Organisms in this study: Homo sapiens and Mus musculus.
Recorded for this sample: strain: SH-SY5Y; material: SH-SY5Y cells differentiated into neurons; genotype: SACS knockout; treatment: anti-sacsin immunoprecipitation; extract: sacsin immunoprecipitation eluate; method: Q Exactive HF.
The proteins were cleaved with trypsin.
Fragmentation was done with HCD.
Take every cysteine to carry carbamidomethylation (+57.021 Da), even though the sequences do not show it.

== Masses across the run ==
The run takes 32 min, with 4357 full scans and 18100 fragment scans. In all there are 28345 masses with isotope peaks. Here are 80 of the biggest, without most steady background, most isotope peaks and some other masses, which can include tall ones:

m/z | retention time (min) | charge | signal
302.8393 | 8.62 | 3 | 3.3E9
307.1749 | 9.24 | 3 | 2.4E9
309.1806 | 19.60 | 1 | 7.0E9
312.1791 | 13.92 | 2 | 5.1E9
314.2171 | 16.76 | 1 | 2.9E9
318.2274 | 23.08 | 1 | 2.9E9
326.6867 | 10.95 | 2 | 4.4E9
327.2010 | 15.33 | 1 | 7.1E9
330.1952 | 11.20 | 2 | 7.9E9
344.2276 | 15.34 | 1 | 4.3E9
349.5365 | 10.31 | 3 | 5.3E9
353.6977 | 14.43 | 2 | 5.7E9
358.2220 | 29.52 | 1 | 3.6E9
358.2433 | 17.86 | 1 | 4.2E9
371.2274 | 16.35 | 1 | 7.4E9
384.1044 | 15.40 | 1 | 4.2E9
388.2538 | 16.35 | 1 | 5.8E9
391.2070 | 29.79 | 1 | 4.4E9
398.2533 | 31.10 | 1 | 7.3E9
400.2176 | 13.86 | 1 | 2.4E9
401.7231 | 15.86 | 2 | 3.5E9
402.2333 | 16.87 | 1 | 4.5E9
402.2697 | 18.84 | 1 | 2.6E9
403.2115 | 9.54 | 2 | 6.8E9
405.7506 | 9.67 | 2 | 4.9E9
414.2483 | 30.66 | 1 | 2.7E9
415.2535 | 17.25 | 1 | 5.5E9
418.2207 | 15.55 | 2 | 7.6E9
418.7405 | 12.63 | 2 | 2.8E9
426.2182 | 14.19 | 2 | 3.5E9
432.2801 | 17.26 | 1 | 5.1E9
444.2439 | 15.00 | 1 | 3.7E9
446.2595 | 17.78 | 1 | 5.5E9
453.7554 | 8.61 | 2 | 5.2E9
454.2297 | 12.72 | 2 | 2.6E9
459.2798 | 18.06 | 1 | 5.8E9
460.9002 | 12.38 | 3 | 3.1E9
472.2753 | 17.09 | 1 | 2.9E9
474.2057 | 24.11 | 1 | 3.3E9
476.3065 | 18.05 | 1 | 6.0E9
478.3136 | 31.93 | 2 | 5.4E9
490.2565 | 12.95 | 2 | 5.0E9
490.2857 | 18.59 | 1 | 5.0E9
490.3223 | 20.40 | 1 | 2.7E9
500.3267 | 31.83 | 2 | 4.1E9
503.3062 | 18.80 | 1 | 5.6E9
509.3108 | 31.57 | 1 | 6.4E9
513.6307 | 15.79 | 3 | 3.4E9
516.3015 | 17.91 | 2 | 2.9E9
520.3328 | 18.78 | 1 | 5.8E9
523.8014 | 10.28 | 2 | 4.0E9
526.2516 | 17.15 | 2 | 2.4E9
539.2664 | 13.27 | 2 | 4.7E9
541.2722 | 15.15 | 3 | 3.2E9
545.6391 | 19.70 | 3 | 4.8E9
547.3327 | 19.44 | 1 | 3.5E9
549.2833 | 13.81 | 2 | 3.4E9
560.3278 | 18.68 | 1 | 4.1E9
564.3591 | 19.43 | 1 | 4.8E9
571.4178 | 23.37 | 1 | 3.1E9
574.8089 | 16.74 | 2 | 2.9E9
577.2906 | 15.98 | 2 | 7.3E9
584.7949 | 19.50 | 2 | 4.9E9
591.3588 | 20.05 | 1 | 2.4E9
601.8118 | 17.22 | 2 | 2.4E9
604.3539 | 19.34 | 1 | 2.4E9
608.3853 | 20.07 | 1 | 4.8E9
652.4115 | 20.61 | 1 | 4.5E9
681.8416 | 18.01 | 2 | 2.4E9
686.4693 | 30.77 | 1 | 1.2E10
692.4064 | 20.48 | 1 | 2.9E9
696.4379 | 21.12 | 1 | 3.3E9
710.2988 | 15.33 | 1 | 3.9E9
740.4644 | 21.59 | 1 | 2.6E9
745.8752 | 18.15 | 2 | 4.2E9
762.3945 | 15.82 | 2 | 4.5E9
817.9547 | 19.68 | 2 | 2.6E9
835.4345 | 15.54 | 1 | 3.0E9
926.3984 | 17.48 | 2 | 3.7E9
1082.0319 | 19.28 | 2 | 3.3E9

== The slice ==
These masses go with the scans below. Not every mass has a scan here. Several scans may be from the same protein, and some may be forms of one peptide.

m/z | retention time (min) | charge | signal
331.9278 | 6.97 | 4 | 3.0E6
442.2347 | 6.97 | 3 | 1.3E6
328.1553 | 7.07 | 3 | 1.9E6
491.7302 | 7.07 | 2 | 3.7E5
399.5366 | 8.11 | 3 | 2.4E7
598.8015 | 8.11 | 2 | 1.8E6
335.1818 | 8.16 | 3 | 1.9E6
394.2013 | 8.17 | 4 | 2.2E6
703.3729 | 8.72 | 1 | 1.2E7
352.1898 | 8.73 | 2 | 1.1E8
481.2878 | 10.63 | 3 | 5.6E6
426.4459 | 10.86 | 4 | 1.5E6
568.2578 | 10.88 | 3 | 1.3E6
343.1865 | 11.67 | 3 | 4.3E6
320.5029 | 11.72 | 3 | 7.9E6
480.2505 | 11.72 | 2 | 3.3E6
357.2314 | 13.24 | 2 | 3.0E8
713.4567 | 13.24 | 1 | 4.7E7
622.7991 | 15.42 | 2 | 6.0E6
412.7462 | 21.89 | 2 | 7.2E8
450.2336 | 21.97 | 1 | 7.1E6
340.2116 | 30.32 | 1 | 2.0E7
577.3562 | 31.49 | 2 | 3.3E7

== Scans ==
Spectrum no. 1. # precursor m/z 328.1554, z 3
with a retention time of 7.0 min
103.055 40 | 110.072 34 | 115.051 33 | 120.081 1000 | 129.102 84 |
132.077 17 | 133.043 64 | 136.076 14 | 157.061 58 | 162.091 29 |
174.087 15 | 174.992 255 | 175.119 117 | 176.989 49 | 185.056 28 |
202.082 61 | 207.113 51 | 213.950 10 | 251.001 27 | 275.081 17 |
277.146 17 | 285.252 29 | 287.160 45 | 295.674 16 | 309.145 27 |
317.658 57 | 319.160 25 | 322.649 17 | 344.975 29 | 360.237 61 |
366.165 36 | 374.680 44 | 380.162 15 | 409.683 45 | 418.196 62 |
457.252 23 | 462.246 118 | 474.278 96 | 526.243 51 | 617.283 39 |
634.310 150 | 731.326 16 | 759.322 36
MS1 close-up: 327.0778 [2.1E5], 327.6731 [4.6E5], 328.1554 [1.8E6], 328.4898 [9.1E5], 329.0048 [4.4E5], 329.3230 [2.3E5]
Candidate: FSNCNGKR
ID confidence: 0.99
Ion assignments:
y(1)	175.119
y(3)	360.237
y(4)	474.278
y(5)	634.310
y(5)++	317.658
y(6)++	374.680
y(7)++	418.196
y(4)-NH3	457.252
y(5)-NH3	617.283
y(5)-NH3++	309.145
y(6)-NH3	731.326
y(6)-NH3++	366.165
y(7)-NH3++	409.683
a(2)	207.113
int SN-CO	174.087
int SN	202.082
int NC	275.081
imm F	120.081
imm C(cam)	133.043

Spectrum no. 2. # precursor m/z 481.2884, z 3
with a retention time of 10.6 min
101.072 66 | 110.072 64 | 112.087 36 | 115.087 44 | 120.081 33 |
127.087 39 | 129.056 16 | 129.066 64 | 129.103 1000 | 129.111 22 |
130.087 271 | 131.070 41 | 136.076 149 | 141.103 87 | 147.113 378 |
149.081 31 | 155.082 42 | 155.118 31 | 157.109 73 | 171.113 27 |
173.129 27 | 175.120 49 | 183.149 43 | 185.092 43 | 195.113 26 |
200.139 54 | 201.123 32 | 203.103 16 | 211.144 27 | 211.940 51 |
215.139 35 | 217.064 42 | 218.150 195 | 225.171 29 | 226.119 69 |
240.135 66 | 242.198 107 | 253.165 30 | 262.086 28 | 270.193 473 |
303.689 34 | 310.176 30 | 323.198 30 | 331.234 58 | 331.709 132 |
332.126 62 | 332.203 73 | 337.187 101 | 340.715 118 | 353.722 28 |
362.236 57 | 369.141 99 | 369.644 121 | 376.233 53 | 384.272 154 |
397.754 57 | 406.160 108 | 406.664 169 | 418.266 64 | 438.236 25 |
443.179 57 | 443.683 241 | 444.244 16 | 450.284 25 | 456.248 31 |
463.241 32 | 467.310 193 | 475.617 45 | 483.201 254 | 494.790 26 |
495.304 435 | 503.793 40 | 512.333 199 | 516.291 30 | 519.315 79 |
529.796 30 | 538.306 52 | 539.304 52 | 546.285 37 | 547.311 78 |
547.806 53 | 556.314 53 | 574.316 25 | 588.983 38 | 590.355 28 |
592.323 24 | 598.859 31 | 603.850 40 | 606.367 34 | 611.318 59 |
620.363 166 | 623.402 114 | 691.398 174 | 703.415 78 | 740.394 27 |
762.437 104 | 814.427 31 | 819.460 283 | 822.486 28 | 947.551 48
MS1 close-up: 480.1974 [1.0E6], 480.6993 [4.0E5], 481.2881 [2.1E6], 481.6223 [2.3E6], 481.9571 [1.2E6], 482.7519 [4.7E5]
Candidate: no peptide assigned

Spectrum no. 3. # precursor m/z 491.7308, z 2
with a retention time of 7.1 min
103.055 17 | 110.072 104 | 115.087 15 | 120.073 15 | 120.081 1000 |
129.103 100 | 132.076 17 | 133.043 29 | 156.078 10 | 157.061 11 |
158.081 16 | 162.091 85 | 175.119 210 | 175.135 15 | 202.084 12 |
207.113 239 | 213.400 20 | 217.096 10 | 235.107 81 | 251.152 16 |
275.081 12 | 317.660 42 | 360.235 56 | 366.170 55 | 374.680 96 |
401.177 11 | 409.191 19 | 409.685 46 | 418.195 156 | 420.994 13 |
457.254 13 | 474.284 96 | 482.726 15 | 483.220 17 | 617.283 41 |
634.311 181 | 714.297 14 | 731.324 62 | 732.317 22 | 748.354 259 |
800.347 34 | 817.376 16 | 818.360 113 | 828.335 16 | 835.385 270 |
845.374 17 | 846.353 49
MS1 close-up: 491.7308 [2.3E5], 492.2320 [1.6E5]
The same neutral mass as scan 1, in a different charge state and at about the same time. The peaks in common include that scan's y(1), y(3), y(4), y(5), y(5)++, y(6)++ and y(7)++.
Candidate: FSNCNGKR
ID confidence: 0.99
Ion assignments:
y(1)	175.119
y(3)	360.235
y(4)	474.284
y(5)	634.311
y(5)++	317.660
y(6)	748.354
y(6)++	374.680
y(7)	835.385
y(7)++	418.195
b(2)	235.107
y(4)-NH3	457.254
y(5)-NH3	617.283
y(6)-NH3	731.324
y(6)-NH3++	366.170
y(7)-H2O	817.376
y(7)-NH3	818.360
y(7)-H2O++	409.191
y(7)-NH3++	409.685
b(2)-H2O	217.096
a(2)	207.113
prec-H2O++	482.726
prec-NH3++	483.220
int SN	202.084
int NC	275.081
imm F	120.081
imm C(cam)	133.043

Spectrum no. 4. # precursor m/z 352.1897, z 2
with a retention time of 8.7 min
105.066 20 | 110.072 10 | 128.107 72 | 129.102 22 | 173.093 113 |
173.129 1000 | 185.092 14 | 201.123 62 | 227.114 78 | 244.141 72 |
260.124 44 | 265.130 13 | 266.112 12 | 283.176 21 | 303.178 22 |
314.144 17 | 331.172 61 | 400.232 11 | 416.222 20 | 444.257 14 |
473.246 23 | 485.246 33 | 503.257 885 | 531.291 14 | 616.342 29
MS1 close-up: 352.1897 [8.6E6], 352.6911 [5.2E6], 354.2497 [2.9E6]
Candidate: SISRSPG
ID confidence: 0.99
Ion assignments:
y(2)	173.093
y(3)	260.124
y(4)	416.222
y(5)	503.257
y(6)	616.342
b(2)	201.123
b(4)	444.257
b(5)	531.291
y(5)-H2O	485.246
a(2)	173.129
int SP	185.092
int SR	244.141
int SRS	331.172

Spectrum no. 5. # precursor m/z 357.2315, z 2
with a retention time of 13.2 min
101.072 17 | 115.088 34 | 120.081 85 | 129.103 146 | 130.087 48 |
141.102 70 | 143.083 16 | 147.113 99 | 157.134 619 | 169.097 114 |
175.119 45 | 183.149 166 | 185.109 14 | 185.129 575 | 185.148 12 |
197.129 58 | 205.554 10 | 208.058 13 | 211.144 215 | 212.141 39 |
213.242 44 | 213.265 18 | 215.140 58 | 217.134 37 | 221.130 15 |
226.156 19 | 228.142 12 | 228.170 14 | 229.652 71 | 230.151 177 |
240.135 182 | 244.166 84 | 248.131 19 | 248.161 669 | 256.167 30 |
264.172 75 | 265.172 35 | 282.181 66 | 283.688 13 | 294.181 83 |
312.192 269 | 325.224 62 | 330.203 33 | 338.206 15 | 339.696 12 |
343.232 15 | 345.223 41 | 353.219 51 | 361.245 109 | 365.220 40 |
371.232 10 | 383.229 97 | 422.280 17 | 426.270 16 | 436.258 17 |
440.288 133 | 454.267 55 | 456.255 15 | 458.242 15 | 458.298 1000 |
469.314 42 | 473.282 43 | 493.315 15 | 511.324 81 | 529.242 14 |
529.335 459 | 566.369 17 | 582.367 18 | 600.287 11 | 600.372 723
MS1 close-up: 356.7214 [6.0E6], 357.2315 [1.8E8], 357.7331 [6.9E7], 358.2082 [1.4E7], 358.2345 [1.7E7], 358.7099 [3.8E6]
Candidate: IAAPLTK
ID confidence: 0.99
Ion assignments:
y(1)	147.113
y(2)	248.161
y(3)	361.245
y(4)	458.298
y(4)++	229.652
y(5)	529.335
y(5)++	265.172
y(6)	600.372
b(2)	185.129
b(3)	256.167
b(4)	353.219
y(1)-H2O	129.103
y(1)-NH3	130.087
y(2)-H2O	230.151
y(3)-H2O	343.232
y(4)-H2O	440.288
y(5)-H2O	511.324
y(6)-H2O	582.367
a(2)	157.134
a(3)	228.170
a(4)	325.224
int AA-CO	115.088
int AP-CO	141.102
int AA	143.083
int AP	169.097
int PL-CO	183.149
int LT-H2O	197.129
int PL	211.144
int LT	215.140
int AAP	240.135
int APL	282.181
int PLT-H2O	294.181
int PLT	312.192
int APLT	383.229

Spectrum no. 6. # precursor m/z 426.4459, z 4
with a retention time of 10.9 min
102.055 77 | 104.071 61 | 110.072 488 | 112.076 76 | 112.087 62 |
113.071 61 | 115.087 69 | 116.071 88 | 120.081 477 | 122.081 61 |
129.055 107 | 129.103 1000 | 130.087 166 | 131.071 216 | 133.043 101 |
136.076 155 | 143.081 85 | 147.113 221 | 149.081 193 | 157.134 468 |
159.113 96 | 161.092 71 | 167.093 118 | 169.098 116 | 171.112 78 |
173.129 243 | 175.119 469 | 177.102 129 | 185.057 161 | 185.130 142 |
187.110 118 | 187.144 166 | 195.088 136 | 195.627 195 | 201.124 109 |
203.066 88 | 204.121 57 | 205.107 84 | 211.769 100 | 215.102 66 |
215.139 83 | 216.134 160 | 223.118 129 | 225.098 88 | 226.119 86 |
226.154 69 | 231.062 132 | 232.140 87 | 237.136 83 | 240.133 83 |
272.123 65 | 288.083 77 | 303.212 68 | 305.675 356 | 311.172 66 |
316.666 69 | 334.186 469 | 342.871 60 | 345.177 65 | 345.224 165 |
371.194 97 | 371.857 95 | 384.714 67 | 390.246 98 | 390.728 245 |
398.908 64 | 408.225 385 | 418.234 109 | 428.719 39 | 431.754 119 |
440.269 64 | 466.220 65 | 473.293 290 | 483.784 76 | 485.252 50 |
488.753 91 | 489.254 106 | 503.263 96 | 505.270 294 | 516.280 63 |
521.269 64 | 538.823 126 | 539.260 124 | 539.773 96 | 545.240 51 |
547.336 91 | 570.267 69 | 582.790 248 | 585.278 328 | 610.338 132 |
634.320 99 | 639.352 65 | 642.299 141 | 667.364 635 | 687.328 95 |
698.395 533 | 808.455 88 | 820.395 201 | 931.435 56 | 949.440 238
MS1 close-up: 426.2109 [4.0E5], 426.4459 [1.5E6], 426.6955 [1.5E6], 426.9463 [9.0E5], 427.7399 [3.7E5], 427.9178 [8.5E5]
Candidate: VDDGFCSSHPKPSNR
ID confidence: 0.99
Ion assignments:
y(1)	175.119
y(6)	698.395
y(7)++	418.234
y(9)++	505.270
y(10)++	585.278
y(12)++	687.328
b(2)	215.102
a(2)	187.110
imm H	110.072
imm R-NH3	112.087
imm F	120.081
imm C(cam)	133.043

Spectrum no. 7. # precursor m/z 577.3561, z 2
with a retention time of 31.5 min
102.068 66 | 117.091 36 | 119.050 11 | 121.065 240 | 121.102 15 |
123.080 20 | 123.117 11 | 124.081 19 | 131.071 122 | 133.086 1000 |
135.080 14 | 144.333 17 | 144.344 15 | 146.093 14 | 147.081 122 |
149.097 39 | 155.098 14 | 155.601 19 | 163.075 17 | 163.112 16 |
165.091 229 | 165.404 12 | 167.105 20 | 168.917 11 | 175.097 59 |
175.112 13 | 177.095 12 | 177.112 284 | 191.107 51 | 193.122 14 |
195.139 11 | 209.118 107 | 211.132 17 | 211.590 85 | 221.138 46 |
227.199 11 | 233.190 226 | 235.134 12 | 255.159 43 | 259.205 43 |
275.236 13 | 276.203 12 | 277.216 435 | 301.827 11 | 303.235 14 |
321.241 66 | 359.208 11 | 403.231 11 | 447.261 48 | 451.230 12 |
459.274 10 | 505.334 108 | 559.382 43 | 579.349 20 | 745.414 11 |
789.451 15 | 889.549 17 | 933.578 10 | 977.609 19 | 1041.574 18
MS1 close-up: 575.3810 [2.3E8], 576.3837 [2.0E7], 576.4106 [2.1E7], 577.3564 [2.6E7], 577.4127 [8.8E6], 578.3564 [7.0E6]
Candidate: unassigned

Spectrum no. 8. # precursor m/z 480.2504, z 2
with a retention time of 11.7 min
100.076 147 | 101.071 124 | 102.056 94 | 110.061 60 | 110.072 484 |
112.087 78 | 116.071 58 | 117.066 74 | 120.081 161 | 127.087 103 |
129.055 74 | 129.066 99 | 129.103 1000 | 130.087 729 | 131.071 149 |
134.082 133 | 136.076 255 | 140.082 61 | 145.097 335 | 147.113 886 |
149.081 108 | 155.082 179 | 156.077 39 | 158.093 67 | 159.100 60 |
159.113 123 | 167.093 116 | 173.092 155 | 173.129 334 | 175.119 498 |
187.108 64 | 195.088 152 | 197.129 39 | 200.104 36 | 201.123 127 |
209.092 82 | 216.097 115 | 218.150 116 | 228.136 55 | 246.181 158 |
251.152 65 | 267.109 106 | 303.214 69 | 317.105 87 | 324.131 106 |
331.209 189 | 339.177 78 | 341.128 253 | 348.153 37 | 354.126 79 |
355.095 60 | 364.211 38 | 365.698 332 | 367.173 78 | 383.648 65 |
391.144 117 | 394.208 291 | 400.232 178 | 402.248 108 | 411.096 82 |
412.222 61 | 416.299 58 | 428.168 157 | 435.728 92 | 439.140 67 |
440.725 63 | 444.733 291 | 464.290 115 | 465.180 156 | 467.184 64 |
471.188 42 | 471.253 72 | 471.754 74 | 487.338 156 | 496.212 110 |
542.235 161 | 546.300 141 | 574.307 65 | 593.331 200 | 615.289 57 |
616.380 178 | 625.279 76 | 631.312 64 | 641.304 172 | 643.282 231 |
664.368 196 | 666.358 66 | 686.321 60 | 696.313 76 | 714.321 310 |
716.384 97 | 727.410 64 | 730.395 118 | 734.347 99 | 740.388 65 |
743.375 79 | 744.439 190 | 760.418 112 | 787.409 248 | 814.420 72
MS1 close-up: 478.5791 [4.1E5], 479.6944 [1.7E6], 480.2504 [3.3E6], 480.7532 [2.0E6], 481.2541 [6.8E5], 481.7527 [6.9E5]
Candidate: ATGHEFAVK
ID confidence: 0.99
Ion assignments:
y(1)	147.113
y(2)	246.181
y(4)	464.290
y(5)	593.331
y(6)	730.395
y(6)++	365.698
y(7)	787.409
y(7)++	394.208
y(8)++	444.733
b(2)	173.092
b(4)	367.173
b(5)	496.212
b(6)	643.282
b(7)	714.321
y(1)-H2O	129.103
y(1)-NH3	130.087
y(8)-H2O++	435.728
b(2)-H2O	155.082
b(6)-H2O	625.279
b(7)-H2O	696.313
a(2)	145.097
a(4)	339.177
a(6)	615.289
int GHE	324.131
int EFA	348.153
imm E	102.056
imm H	110.072
imm F	120.081

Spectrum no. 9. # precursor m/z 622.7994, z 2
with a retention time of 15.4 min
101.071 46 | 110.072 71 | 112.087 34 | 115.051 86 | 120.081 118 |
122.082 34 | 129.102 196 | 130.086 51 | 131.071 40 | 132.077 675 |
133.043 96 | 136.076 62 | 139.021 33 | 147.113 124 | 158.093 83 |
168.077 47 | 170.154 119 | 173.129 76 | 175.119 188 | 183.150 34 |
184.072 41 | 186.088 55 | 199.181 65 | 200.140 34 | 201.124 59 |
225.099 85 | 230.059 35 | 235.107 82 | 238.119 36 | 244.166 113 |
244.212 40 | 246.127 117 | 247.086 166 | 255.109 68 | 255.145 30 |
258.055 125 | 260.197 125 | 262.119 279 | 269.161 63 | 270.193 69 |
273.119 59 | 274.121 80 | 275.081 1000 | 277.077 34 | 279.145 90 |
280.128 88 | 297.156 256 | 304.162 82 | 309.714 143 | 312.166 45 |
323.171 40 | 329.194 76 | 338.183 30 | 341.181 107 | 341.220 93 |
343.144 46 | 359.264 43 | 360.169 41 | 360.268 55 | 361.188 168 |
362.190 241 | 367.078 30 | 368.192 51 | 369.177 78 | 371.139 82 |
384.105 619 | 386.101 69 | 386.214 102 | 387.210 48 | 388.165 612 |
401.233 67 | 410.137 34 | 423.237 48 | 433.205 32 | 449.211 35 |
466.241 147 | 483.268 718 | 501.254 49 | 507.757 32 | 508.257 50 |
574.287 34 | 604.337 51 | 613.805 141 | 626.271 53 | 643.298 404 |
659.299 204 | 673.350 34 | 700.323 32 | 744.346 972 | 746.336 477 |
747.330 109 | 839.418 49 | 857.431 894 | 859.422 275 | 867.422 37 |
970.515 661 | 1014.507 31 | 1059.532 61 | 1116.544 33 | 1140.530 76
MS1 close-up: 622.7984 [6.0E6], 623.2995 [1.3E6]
Candidate: NCLLTCPGPGR
ID confidence: 0.99
Ion assignments:
y(1)	175.119
y(3)	329.194
y(4)	386.214
y(5)	483.268
y(6)	643.298
y(7)	744.346
y(8)	857.431
y(9)	970.515
b(2)	275.081
b(3)	388.165
b(4)	501.254
y(1)-NH3	158.093
y(3)-NH3	312.166
y(5)-NH3	466.241
y(6)-NH3	626.271
y(8)-H2O	839.418
b(2)-NH3	258.055
b(3)-NH3	371.139
a(2)	247.086
a(3)	360.169
int CL-CO	246.127
int CL	274.121
int CLL	387.210
imm R-NH3	112.087
imm C(cam)	133.043

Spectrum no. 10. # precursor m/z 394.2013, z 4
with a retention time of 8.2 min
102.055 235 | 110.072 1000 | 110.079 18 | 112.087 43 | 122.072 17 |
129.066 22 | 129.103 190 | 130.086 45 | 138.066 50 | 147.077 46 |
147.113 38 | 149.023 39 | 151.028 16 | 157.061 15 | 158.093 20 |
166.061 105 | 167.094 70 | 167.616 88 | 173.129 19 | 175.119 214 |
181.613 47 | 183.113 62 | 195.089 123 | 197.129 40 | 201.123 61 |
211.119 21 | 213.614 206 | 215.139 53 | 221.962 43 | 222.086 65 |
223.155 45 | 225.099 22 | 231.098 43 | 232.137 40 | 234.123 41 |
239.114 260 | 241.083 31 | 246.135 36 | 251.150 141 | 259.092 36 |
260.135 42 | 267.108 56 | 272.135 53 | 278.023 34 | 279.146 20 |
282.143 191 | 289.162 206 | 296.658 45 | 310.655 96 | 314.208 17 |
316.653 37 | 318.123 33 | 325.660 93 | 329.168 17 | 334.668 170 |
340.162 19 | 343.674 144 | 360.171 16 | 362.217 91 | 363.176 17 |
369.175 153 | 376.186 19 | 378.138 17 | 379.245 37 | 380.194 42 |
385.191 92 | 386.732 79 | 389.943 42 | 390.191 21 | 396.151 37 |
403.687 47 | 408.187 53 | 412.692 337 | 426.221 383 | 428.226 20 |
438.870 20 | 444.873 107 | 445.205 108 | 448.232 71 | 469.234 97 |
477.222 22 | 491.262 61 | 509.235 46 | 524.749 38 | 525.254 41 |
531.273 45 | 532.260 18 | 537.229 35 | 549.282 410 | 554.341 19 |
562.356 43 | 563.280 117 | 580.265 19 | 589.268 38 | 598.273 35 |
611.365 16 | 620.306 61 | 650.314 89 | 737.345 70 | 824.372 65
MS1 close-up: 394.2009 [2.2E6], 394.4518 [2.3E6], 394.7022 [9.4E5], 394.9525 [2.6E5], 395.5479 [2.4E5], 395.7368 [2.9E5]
Candidate: KLHEELSSSHHNR
ID confidence: 0.99
Ion assignments:
y(1)	175.119
y(2)	289.162
y(3)	426.221
y(3)++	213.614
y(4)	563.280
y(4)++	282.143
y(5)	650.314
y(5)++	325.660
y(6)	737.345
y(6)++	369.175
y(7)	824.372
y(7)++	412.692
y(8)++	469.234
y(10)++	598.273
y(11)+++	444.873
b(3)	379.245
y(1)-NH3	158.093
y(2)-NH3	272.135
y(5)-H2O++	316.653
y(6)-H2O++	360.171
y(7)-H2O++	403.687
y(9)-H2O++	524.749
y(10)-H2O++	589.268
b(3)-NH3	362.217
b(3)-NH3++	181.613
b(4)-NH3	491.262
b(4)-NH3++	246.135
b(5)-NH3	620.306
b(5)-NH3++	310.655
prec-NH3++++	389.943
int LS-CO	173.129
int LS-H2O	183.113
int LS	201.123
int LH-CO	223.155
int SH	225.099
int EE-CO	231.098
int HE-CO	239.114
int EE-H2O	241.083
int LH	251.150
int EE	259.092
int HE	267.108
int HEE-H2O	378.138
int LHE	380.194
int HEE	396.151
int LHEE	509.235
imm E	102.055
imm H	110.072
imm R-NH3	112.087
prec-NH3++++ 13C	390.191
y(11)+++ 13C	445.205
y(9)-H2O++ 13C	525.254

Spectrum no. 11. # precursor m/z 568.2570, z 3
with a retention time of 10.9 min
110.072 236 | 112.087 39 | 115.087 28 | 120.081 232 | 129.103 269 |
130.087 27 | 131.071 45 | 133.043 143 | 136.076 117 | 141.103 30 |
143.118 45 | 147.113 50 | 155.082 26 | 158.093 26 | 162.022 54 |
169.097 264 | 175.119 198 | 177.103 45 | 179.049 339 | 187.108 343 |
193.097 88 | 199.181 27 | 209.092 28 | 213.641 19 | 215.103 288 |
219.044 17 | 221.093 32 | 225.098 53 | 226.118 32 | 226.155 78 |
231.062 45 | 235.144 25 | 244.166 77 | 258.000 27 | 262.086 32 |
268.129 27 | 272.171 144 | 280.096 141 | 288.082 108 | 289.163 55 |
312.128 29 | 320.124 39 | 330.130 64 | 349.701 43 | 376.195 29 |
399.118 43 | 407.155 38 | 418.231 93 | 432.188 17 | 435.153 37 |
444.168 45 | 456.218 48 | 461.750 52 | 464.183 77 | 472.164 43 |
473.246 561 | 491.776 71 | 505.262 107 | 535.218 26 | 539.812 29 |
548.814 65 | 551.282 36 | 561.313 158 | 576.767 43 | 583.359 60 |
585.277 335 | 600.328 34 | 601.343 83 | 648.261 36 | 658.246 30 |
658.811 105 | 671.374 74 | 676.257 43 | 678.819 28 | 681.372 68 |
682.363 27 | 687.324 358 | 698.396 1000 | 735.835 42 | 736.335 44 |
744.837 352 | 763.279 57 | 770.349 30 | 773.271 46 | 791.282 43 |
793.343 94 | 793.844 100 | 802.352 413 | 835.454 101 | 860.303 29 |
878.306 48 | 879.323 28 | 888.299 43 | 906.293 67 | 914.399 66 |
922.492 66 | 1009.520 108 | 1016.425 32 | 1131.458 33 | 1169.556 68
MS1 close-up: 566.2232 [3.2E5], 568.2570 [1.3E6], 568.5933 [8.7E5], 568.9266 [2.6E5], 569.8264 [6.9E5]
Same neutral mass as scan 6, at another charge and at about the same time. Recurring here: scan 6's b(2), y(1), y(6), y(7)++, y(9)++, y(10)++ and y(12)++.
Candidate: VDDGFCSSHPKPSNR
ID confidence: 0.99
Ion assignments:
y(1)	175.119
y(2)	289.163
y(3)	376.195
y(4)	473.246
y(5)	601.343
y(6)	698.396
y(6)++	349.701
y(7)	835.454
y(7)++	418.231
y(8)	922.492
y(8)++	461.750
y(9)	1009.520
y(9)++	505.262
y(10)	1169.556
y(10)++	585.277
y(11)++	658.811
y(12)++	687.324
y(13)++	744.837
y(14)++	802.352
b(2)	215.103
b(3)	330.130
y(1)-NH3	158.093
y(4)-NH3	456.218
y(6)-NH3	681.372
y(10)-NH3++	576.767
y(13)-H2O++	735.835
y(14)-H2O++	793.343
y(14)-NH3++	793.844
b(7)-H2O	763.279
a(2)	187.108
int SH	225.098
int PK	226.155
int DD	231.062
int DDG	288.082
int SSH	312.128
int DGF	320.124
int DDGF	435.153
int CSSH	472.164
imm H	110.072
imm R-NH3	112.087
imm F	120.081
imm C(cam)	133.043
y(13)-H2O++ 13C	736.335

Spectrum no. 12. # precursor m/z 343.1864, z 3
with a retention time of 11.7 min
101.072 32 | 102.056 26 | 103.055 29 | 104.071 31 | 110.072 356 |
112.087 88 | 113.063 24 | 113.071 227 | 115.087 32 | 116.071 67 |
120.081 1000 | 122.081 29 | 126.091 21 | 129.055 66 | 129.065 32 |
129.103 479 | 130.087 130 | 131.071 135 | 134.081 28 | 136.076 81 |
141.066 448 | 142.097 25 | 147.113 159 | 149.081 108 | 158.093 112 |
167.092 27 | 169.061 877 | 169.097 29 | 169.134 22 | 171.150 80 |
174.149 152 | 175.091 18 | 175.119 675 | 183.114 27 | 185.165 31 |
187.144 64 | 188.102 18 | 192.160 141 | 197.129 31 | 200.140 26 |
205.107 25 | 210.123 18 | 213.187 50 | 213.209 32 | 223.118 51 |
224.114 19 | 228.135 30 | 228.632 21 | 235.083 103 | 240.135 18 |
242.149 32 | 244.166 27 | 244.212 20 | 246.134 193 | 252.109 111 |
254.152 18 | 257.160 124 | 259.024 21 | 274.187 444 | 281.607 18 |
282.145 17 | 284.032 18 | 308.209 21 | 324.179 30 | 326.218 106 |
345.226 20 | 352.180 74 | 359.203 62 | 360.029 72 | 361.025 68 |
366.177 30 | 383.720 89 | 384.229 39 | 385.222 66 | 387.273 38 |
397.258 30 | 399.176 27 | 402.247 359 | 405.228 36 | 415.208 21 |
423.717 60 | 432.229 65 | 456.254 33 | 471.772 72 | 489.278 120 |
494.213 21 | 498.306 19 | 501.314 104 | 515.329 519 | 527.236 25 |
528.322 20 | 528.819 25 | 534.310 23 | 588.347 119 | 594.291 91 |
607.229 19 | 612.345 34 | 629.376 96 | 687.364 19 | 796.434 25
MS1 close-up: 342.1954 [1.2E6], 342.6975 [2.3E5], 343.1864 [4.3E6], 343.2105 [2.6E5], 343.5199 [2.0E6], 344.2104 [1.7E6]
Candidate: FNHQNIVR
ID confidence: 0.99
Ion assignments:
y(1)	175.119
y(2)	274.187
y(3)	387.273
y(4)	501.314
y(5)	629.376
y(6)++	383.720
b(3)	399.176
b(4)	527.236
y(1)-NH3	158.093
y(2)-NH3	257.160
y(5)-NH3	612.345
y(7)-NH3++	432.229
int NHQN	494.213
imm Q	101.072
imm H	110.072
imm R-NH3	112.087
imm F	120.081

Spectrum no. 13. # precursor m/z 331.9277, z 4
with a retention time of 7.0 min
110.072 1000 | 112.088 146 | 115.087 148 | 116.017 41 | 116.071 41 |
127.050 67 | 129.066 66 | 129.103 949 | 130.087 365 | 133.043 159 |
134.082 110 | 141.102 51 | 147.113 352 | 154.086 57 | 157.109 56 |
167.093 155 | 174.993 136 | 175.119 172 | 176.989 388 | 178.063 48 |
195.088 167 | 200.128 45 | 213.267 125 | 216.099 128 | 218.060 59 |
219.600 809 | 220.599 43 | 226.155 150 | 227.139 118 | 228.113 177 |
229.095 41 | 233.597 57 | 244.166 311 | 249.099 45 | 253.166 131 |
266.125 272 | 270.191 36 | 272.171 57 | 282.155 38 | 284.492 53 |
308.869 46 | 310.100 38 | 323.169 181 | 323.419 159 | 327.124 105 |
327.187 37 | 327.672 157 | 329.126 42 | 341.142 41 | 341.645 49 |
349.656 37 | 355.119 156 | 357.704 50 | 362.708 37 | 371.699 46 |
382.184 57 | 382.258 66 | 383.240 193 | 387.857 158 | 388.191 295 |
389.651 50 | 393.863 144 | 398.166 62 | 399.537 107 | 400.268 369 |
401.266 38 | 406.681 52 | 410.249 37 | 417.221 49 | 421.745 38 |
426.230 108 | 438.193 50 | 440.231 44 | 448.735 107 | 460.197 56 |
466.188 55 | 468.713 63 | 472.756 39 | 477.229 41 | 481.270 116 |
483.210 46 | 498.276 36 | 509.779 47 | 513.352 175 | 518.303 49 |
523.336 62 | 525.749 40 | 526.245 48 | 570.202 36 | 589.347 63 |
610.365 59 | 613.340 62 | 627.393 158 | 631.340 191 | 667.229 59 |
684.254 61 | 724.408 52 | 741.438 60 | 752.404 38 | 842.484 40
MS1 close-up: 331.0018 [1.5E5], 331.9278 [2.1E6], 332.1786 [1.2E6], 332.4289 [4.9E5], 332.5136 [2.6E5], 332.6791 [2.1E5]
Candidate: KCGHTNNLRPK
ID confidence: 0.99
Ion assignments:
y(1)	147.113
y(2)	244.166
y(3)	400.268
y(4)	513.352
y(5)	627.393
y(6)	741.438
y(7)	842.484
y(7)++	421.745
y(8)+++	327.187
y(10)+++	399.537
b(4)	483.210
b(6)++	349.656
b(7)++	406.681
y(1)-H2O	129.103
y(1)-NH3	130.087
y(2)-H2O	226.155
y(2)-NH3	227.139
y(3)-H2O	382.258
y(3)-NH3	383.240
y(5)-NH3	610.365
y(6)-NH3	724.408
y(6)-NH3++	362.708
y(8)-H2O++	481.270
y(9)-H2O++	509.779
b(3)-NH3	329.126
b(4)-NH3	466.188
b(4)-NH3++	233.597
b(6)-NH3++	341.142
b(7)-NH3++	398.166
prec-NH3++++	327.672
int CGH	355.119
int NNLR	498.276
imm H	110.072
imm R-NH3	112.088
imm C(cam)	133.043

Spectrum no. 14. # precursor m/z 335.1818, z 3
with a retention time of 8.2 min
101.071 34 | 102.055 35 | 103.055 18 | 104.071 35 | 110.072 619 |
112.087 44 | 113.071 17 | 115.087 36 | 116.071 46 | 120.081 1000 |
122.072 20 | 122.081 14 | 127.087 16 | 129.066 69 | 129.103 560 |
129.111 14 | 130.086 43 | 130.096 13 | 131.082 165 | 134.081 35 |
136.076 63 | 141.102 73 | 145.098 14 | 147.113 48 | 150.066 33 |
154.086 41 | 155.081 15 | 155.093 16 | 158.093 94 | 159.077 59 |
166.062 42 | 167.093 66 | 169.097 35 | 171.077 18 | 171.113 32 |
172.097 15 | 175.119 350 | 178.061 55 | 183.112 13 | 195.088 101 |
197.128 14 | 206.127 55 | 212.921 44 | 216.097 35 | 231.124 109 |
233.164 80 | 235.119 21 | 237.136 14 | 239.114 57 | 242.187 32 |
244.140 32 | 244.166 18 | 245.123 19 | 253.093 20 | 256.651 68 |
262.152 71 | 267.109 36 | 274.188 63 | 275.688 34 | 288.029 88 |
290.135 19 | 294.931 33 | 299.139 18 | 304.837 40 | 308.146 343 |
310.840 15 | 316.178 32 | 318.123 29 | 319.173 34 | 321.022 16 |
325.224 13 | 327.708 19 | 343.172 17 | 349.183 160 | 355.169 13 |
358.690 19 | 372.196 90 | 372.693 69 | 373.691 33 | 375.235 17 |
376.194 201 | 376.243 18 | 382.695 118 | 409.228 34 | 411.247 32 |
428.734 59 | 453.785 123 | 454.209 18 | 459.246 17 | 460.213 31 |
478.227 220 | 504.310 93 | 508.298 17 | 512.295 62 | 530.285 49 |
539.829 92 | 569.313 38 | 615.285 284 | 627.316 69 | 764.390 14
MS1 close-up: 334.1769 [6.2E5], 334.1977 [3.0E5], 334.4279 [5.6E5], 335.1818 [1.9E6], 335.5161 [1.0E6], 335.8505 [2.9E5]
Candidate: FLKHESSR
ID confidence: 0.99
Ion assignments:
y(1)	175.119
y(2)	262.152
y(3)	349.183
y(4)	478.227
y(5)	615.285
y(5)++	308.146
y(6)++	372.196
y(7)++	428.734
y(1)-NH3	158.093
y(2)-H2O	244.140
y(2)-NH3	245.123
y(4)-H2O	460.213
y(5)-H2O++	299.139
b(5)-H2O++	319.173
a(2)	233.164
int HE-CO	239.114
int LK	242.187
int HE	267.109
imm E	102.055
imm H	110.072
imm R-NH3	112.087
imm F	120.081

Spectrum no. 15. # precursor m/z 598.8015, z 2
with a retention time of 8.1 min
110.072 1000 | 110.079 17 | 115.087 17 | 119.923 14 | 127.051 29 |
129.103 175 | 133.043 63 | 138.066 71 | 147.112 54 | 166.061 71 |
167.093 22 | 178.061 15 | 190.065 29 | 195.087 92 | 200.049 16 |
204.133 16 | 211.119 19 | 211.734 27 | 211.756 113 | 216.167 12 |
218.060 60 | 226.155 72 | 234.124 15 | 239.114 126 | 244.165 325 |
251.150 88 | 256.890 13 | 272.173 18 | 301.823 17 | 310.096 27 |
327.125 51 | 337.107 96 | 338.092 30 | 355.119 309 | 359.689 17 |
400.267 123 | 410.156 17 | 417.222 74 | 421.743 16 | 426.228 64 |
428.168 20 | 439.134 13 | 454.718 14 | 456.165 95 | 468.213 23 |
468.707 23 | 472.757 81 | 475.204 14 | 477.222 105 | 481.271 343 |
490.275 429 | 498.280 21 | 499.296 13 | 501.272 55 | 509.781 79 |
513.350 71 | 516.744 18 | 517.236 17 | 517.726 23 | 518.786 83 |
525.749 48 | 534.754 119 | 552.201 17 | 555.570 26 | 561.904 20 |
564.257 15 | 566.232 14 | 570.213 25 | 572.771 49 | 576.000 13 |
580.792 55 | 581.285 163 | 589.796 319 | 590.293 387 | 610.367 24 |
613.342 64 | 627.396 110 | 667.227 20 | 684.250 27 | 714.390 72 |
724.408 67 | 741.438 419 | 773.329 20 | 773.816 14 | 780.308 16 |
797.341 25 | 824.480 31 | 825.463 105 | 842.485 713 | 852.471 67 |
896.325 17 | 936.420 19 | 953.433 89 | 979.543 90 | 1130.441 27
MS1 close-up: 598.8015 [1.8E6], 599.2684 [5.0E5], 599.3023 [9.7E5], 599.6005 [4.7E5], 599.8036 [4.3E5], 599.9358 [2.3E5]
Compared with scan 13, this peptide measures about 128.09 Da lighter. The peaks in common include scan 13's y(1), y(2), y(3), y(4), y(5), y(6), y(7) and y(7)++. Shifted by that mass: scan 13's b(4) to 355.119 (b(3) here).
Candidate: CGHTNNLRPK
ID confidence: 0.99
Ion assignments:
y(1)	147.112
y(2)	244.165
y(3)	400.267
y(4)	513.350
y(5)	627.396
y(6)	741.438
y(7)	842.485
y(7)++	421.743
y(8)	979.543
y(8)++	490.275
y(9)++	518.786
b(2)	218.060
b(3)	355.119
b(4)	456.165
b(5)	570.213
b(6)	684.250
b(7)	797.341
b(8)	953.433
b(8)++	477.222
b(9)++	525.749
y(1)-H2O	129.103
y(2)-H2O	226.155
y(5)-NH3	610.367
y(6)-NH3	724.408
y(7)-H2O	824.480
y(7)-NH3	825.463
y(8)-H2O++	481.271
y(9)-H2O++	509.781
b(2)-H2O	200.049
b(3)-H2O	337.107
b(5)-H2O	552.201
b(6)-NH3	667.227
b(7)-NH3	780.308
b(8)-NH3	936.420
b(8)-H2O++	468.213
b(8)-NH3++	468.707
b(9)-H2O++	516.744
b(9)-NH3++	517.236
a(1)	133.043
a(2)	190.065
a(3)	327.125
a(4)	428.168
prec-H2O++	589.796
prec-NH3++	590.293
int GH-CO	167.093
int GH	195.087
int HT-CO	211.119
int HT	239.114
int NNLR	498.280
imm H	110.072

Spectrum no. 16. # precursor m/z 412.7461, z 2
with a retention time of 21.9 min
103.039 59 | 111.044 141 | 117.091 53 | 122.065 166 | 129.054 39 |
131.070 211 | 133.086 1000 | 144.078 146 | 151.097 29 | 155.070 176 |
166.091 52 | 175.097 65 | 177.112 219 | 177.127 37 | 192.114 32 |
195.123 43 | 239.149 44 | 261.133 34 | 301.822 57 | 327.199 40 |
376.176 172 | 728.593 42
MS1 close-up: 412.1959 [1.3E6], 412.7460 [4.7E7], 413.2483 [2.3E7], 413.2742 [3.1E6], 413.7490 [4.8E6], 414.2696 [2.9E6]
Candidate: none found

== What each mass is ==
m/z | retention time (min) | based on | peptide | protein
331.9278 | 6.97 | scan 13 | KCGHTNNLRPK | UBA52
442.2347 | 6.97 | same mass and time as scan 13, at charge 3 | KCGHTNNLRPK | UBA52
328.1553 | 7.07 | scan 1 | FSNCNGKR | CDH2
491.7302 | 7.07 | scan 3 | FSNCNGKR | CDH2
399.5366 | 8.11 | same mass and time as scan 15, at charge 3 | CGHTNNLRPK | UBA52
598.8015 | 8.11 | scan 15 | CGHTNNLRPK | UBA52
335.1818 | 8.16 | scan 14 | FLKHESSR | CIR1
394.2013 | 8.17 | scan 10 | KLHEELSSSHHNR | CIR1
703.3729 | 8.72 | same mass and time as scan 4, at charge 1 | SISRSPG | -
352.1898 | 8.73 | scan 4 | SISRSPG | -
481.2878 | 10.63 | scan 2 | unlabelled | -
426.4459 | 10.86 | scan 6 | VDDGFCSSHPKPSNR | ADAMTS9
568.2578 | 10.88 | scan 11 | VDDGFCSSHPKPSNR | ADAMTS9
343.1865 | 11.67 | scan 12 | FNHQNIVR | ALK
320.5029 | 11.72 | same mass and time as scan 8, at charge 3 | ATGHEFAVK | PHKG2
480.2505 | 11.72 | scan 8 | ATGHEFAVK | PHKG2
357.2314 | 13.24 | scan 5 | IAAPLTK | FLOT2 (or a close relative)
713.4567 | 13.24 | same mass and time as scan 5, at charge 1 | IAAPLTK | FLOT2 (or a close relative)
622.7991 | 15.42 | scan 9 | NCLLTCPGPGR | ALK
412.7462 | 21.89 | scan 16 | probably an ethoxylated polymer, one of a series 44.026 Da apart in neutral mass | -
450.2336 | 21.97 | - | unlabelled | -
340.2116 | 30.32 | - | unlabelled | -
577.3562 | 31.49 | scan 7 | unlabelled | -

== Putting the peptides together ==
- Scans 9 and 12: 2 peptides of ALK tyrosine kinase receptor (ALK, Q9UM73). These scans cover residues 1174-1181 and 1254-1264 of its 1620 residues.
- Scans 10 and 14: 2 peptides of Corepressor interacting with RBPJ 1 (CIR1, Q86X95). These scans cover residues 317-329 and 338-345 of its 450 residues.
- Scans 13 and 15: 2 peptides of Ubiquitin-ribosomal protein eL40 fusion protein (UBA52, P62987). These scans cover residues 114-124 of its 128 residues.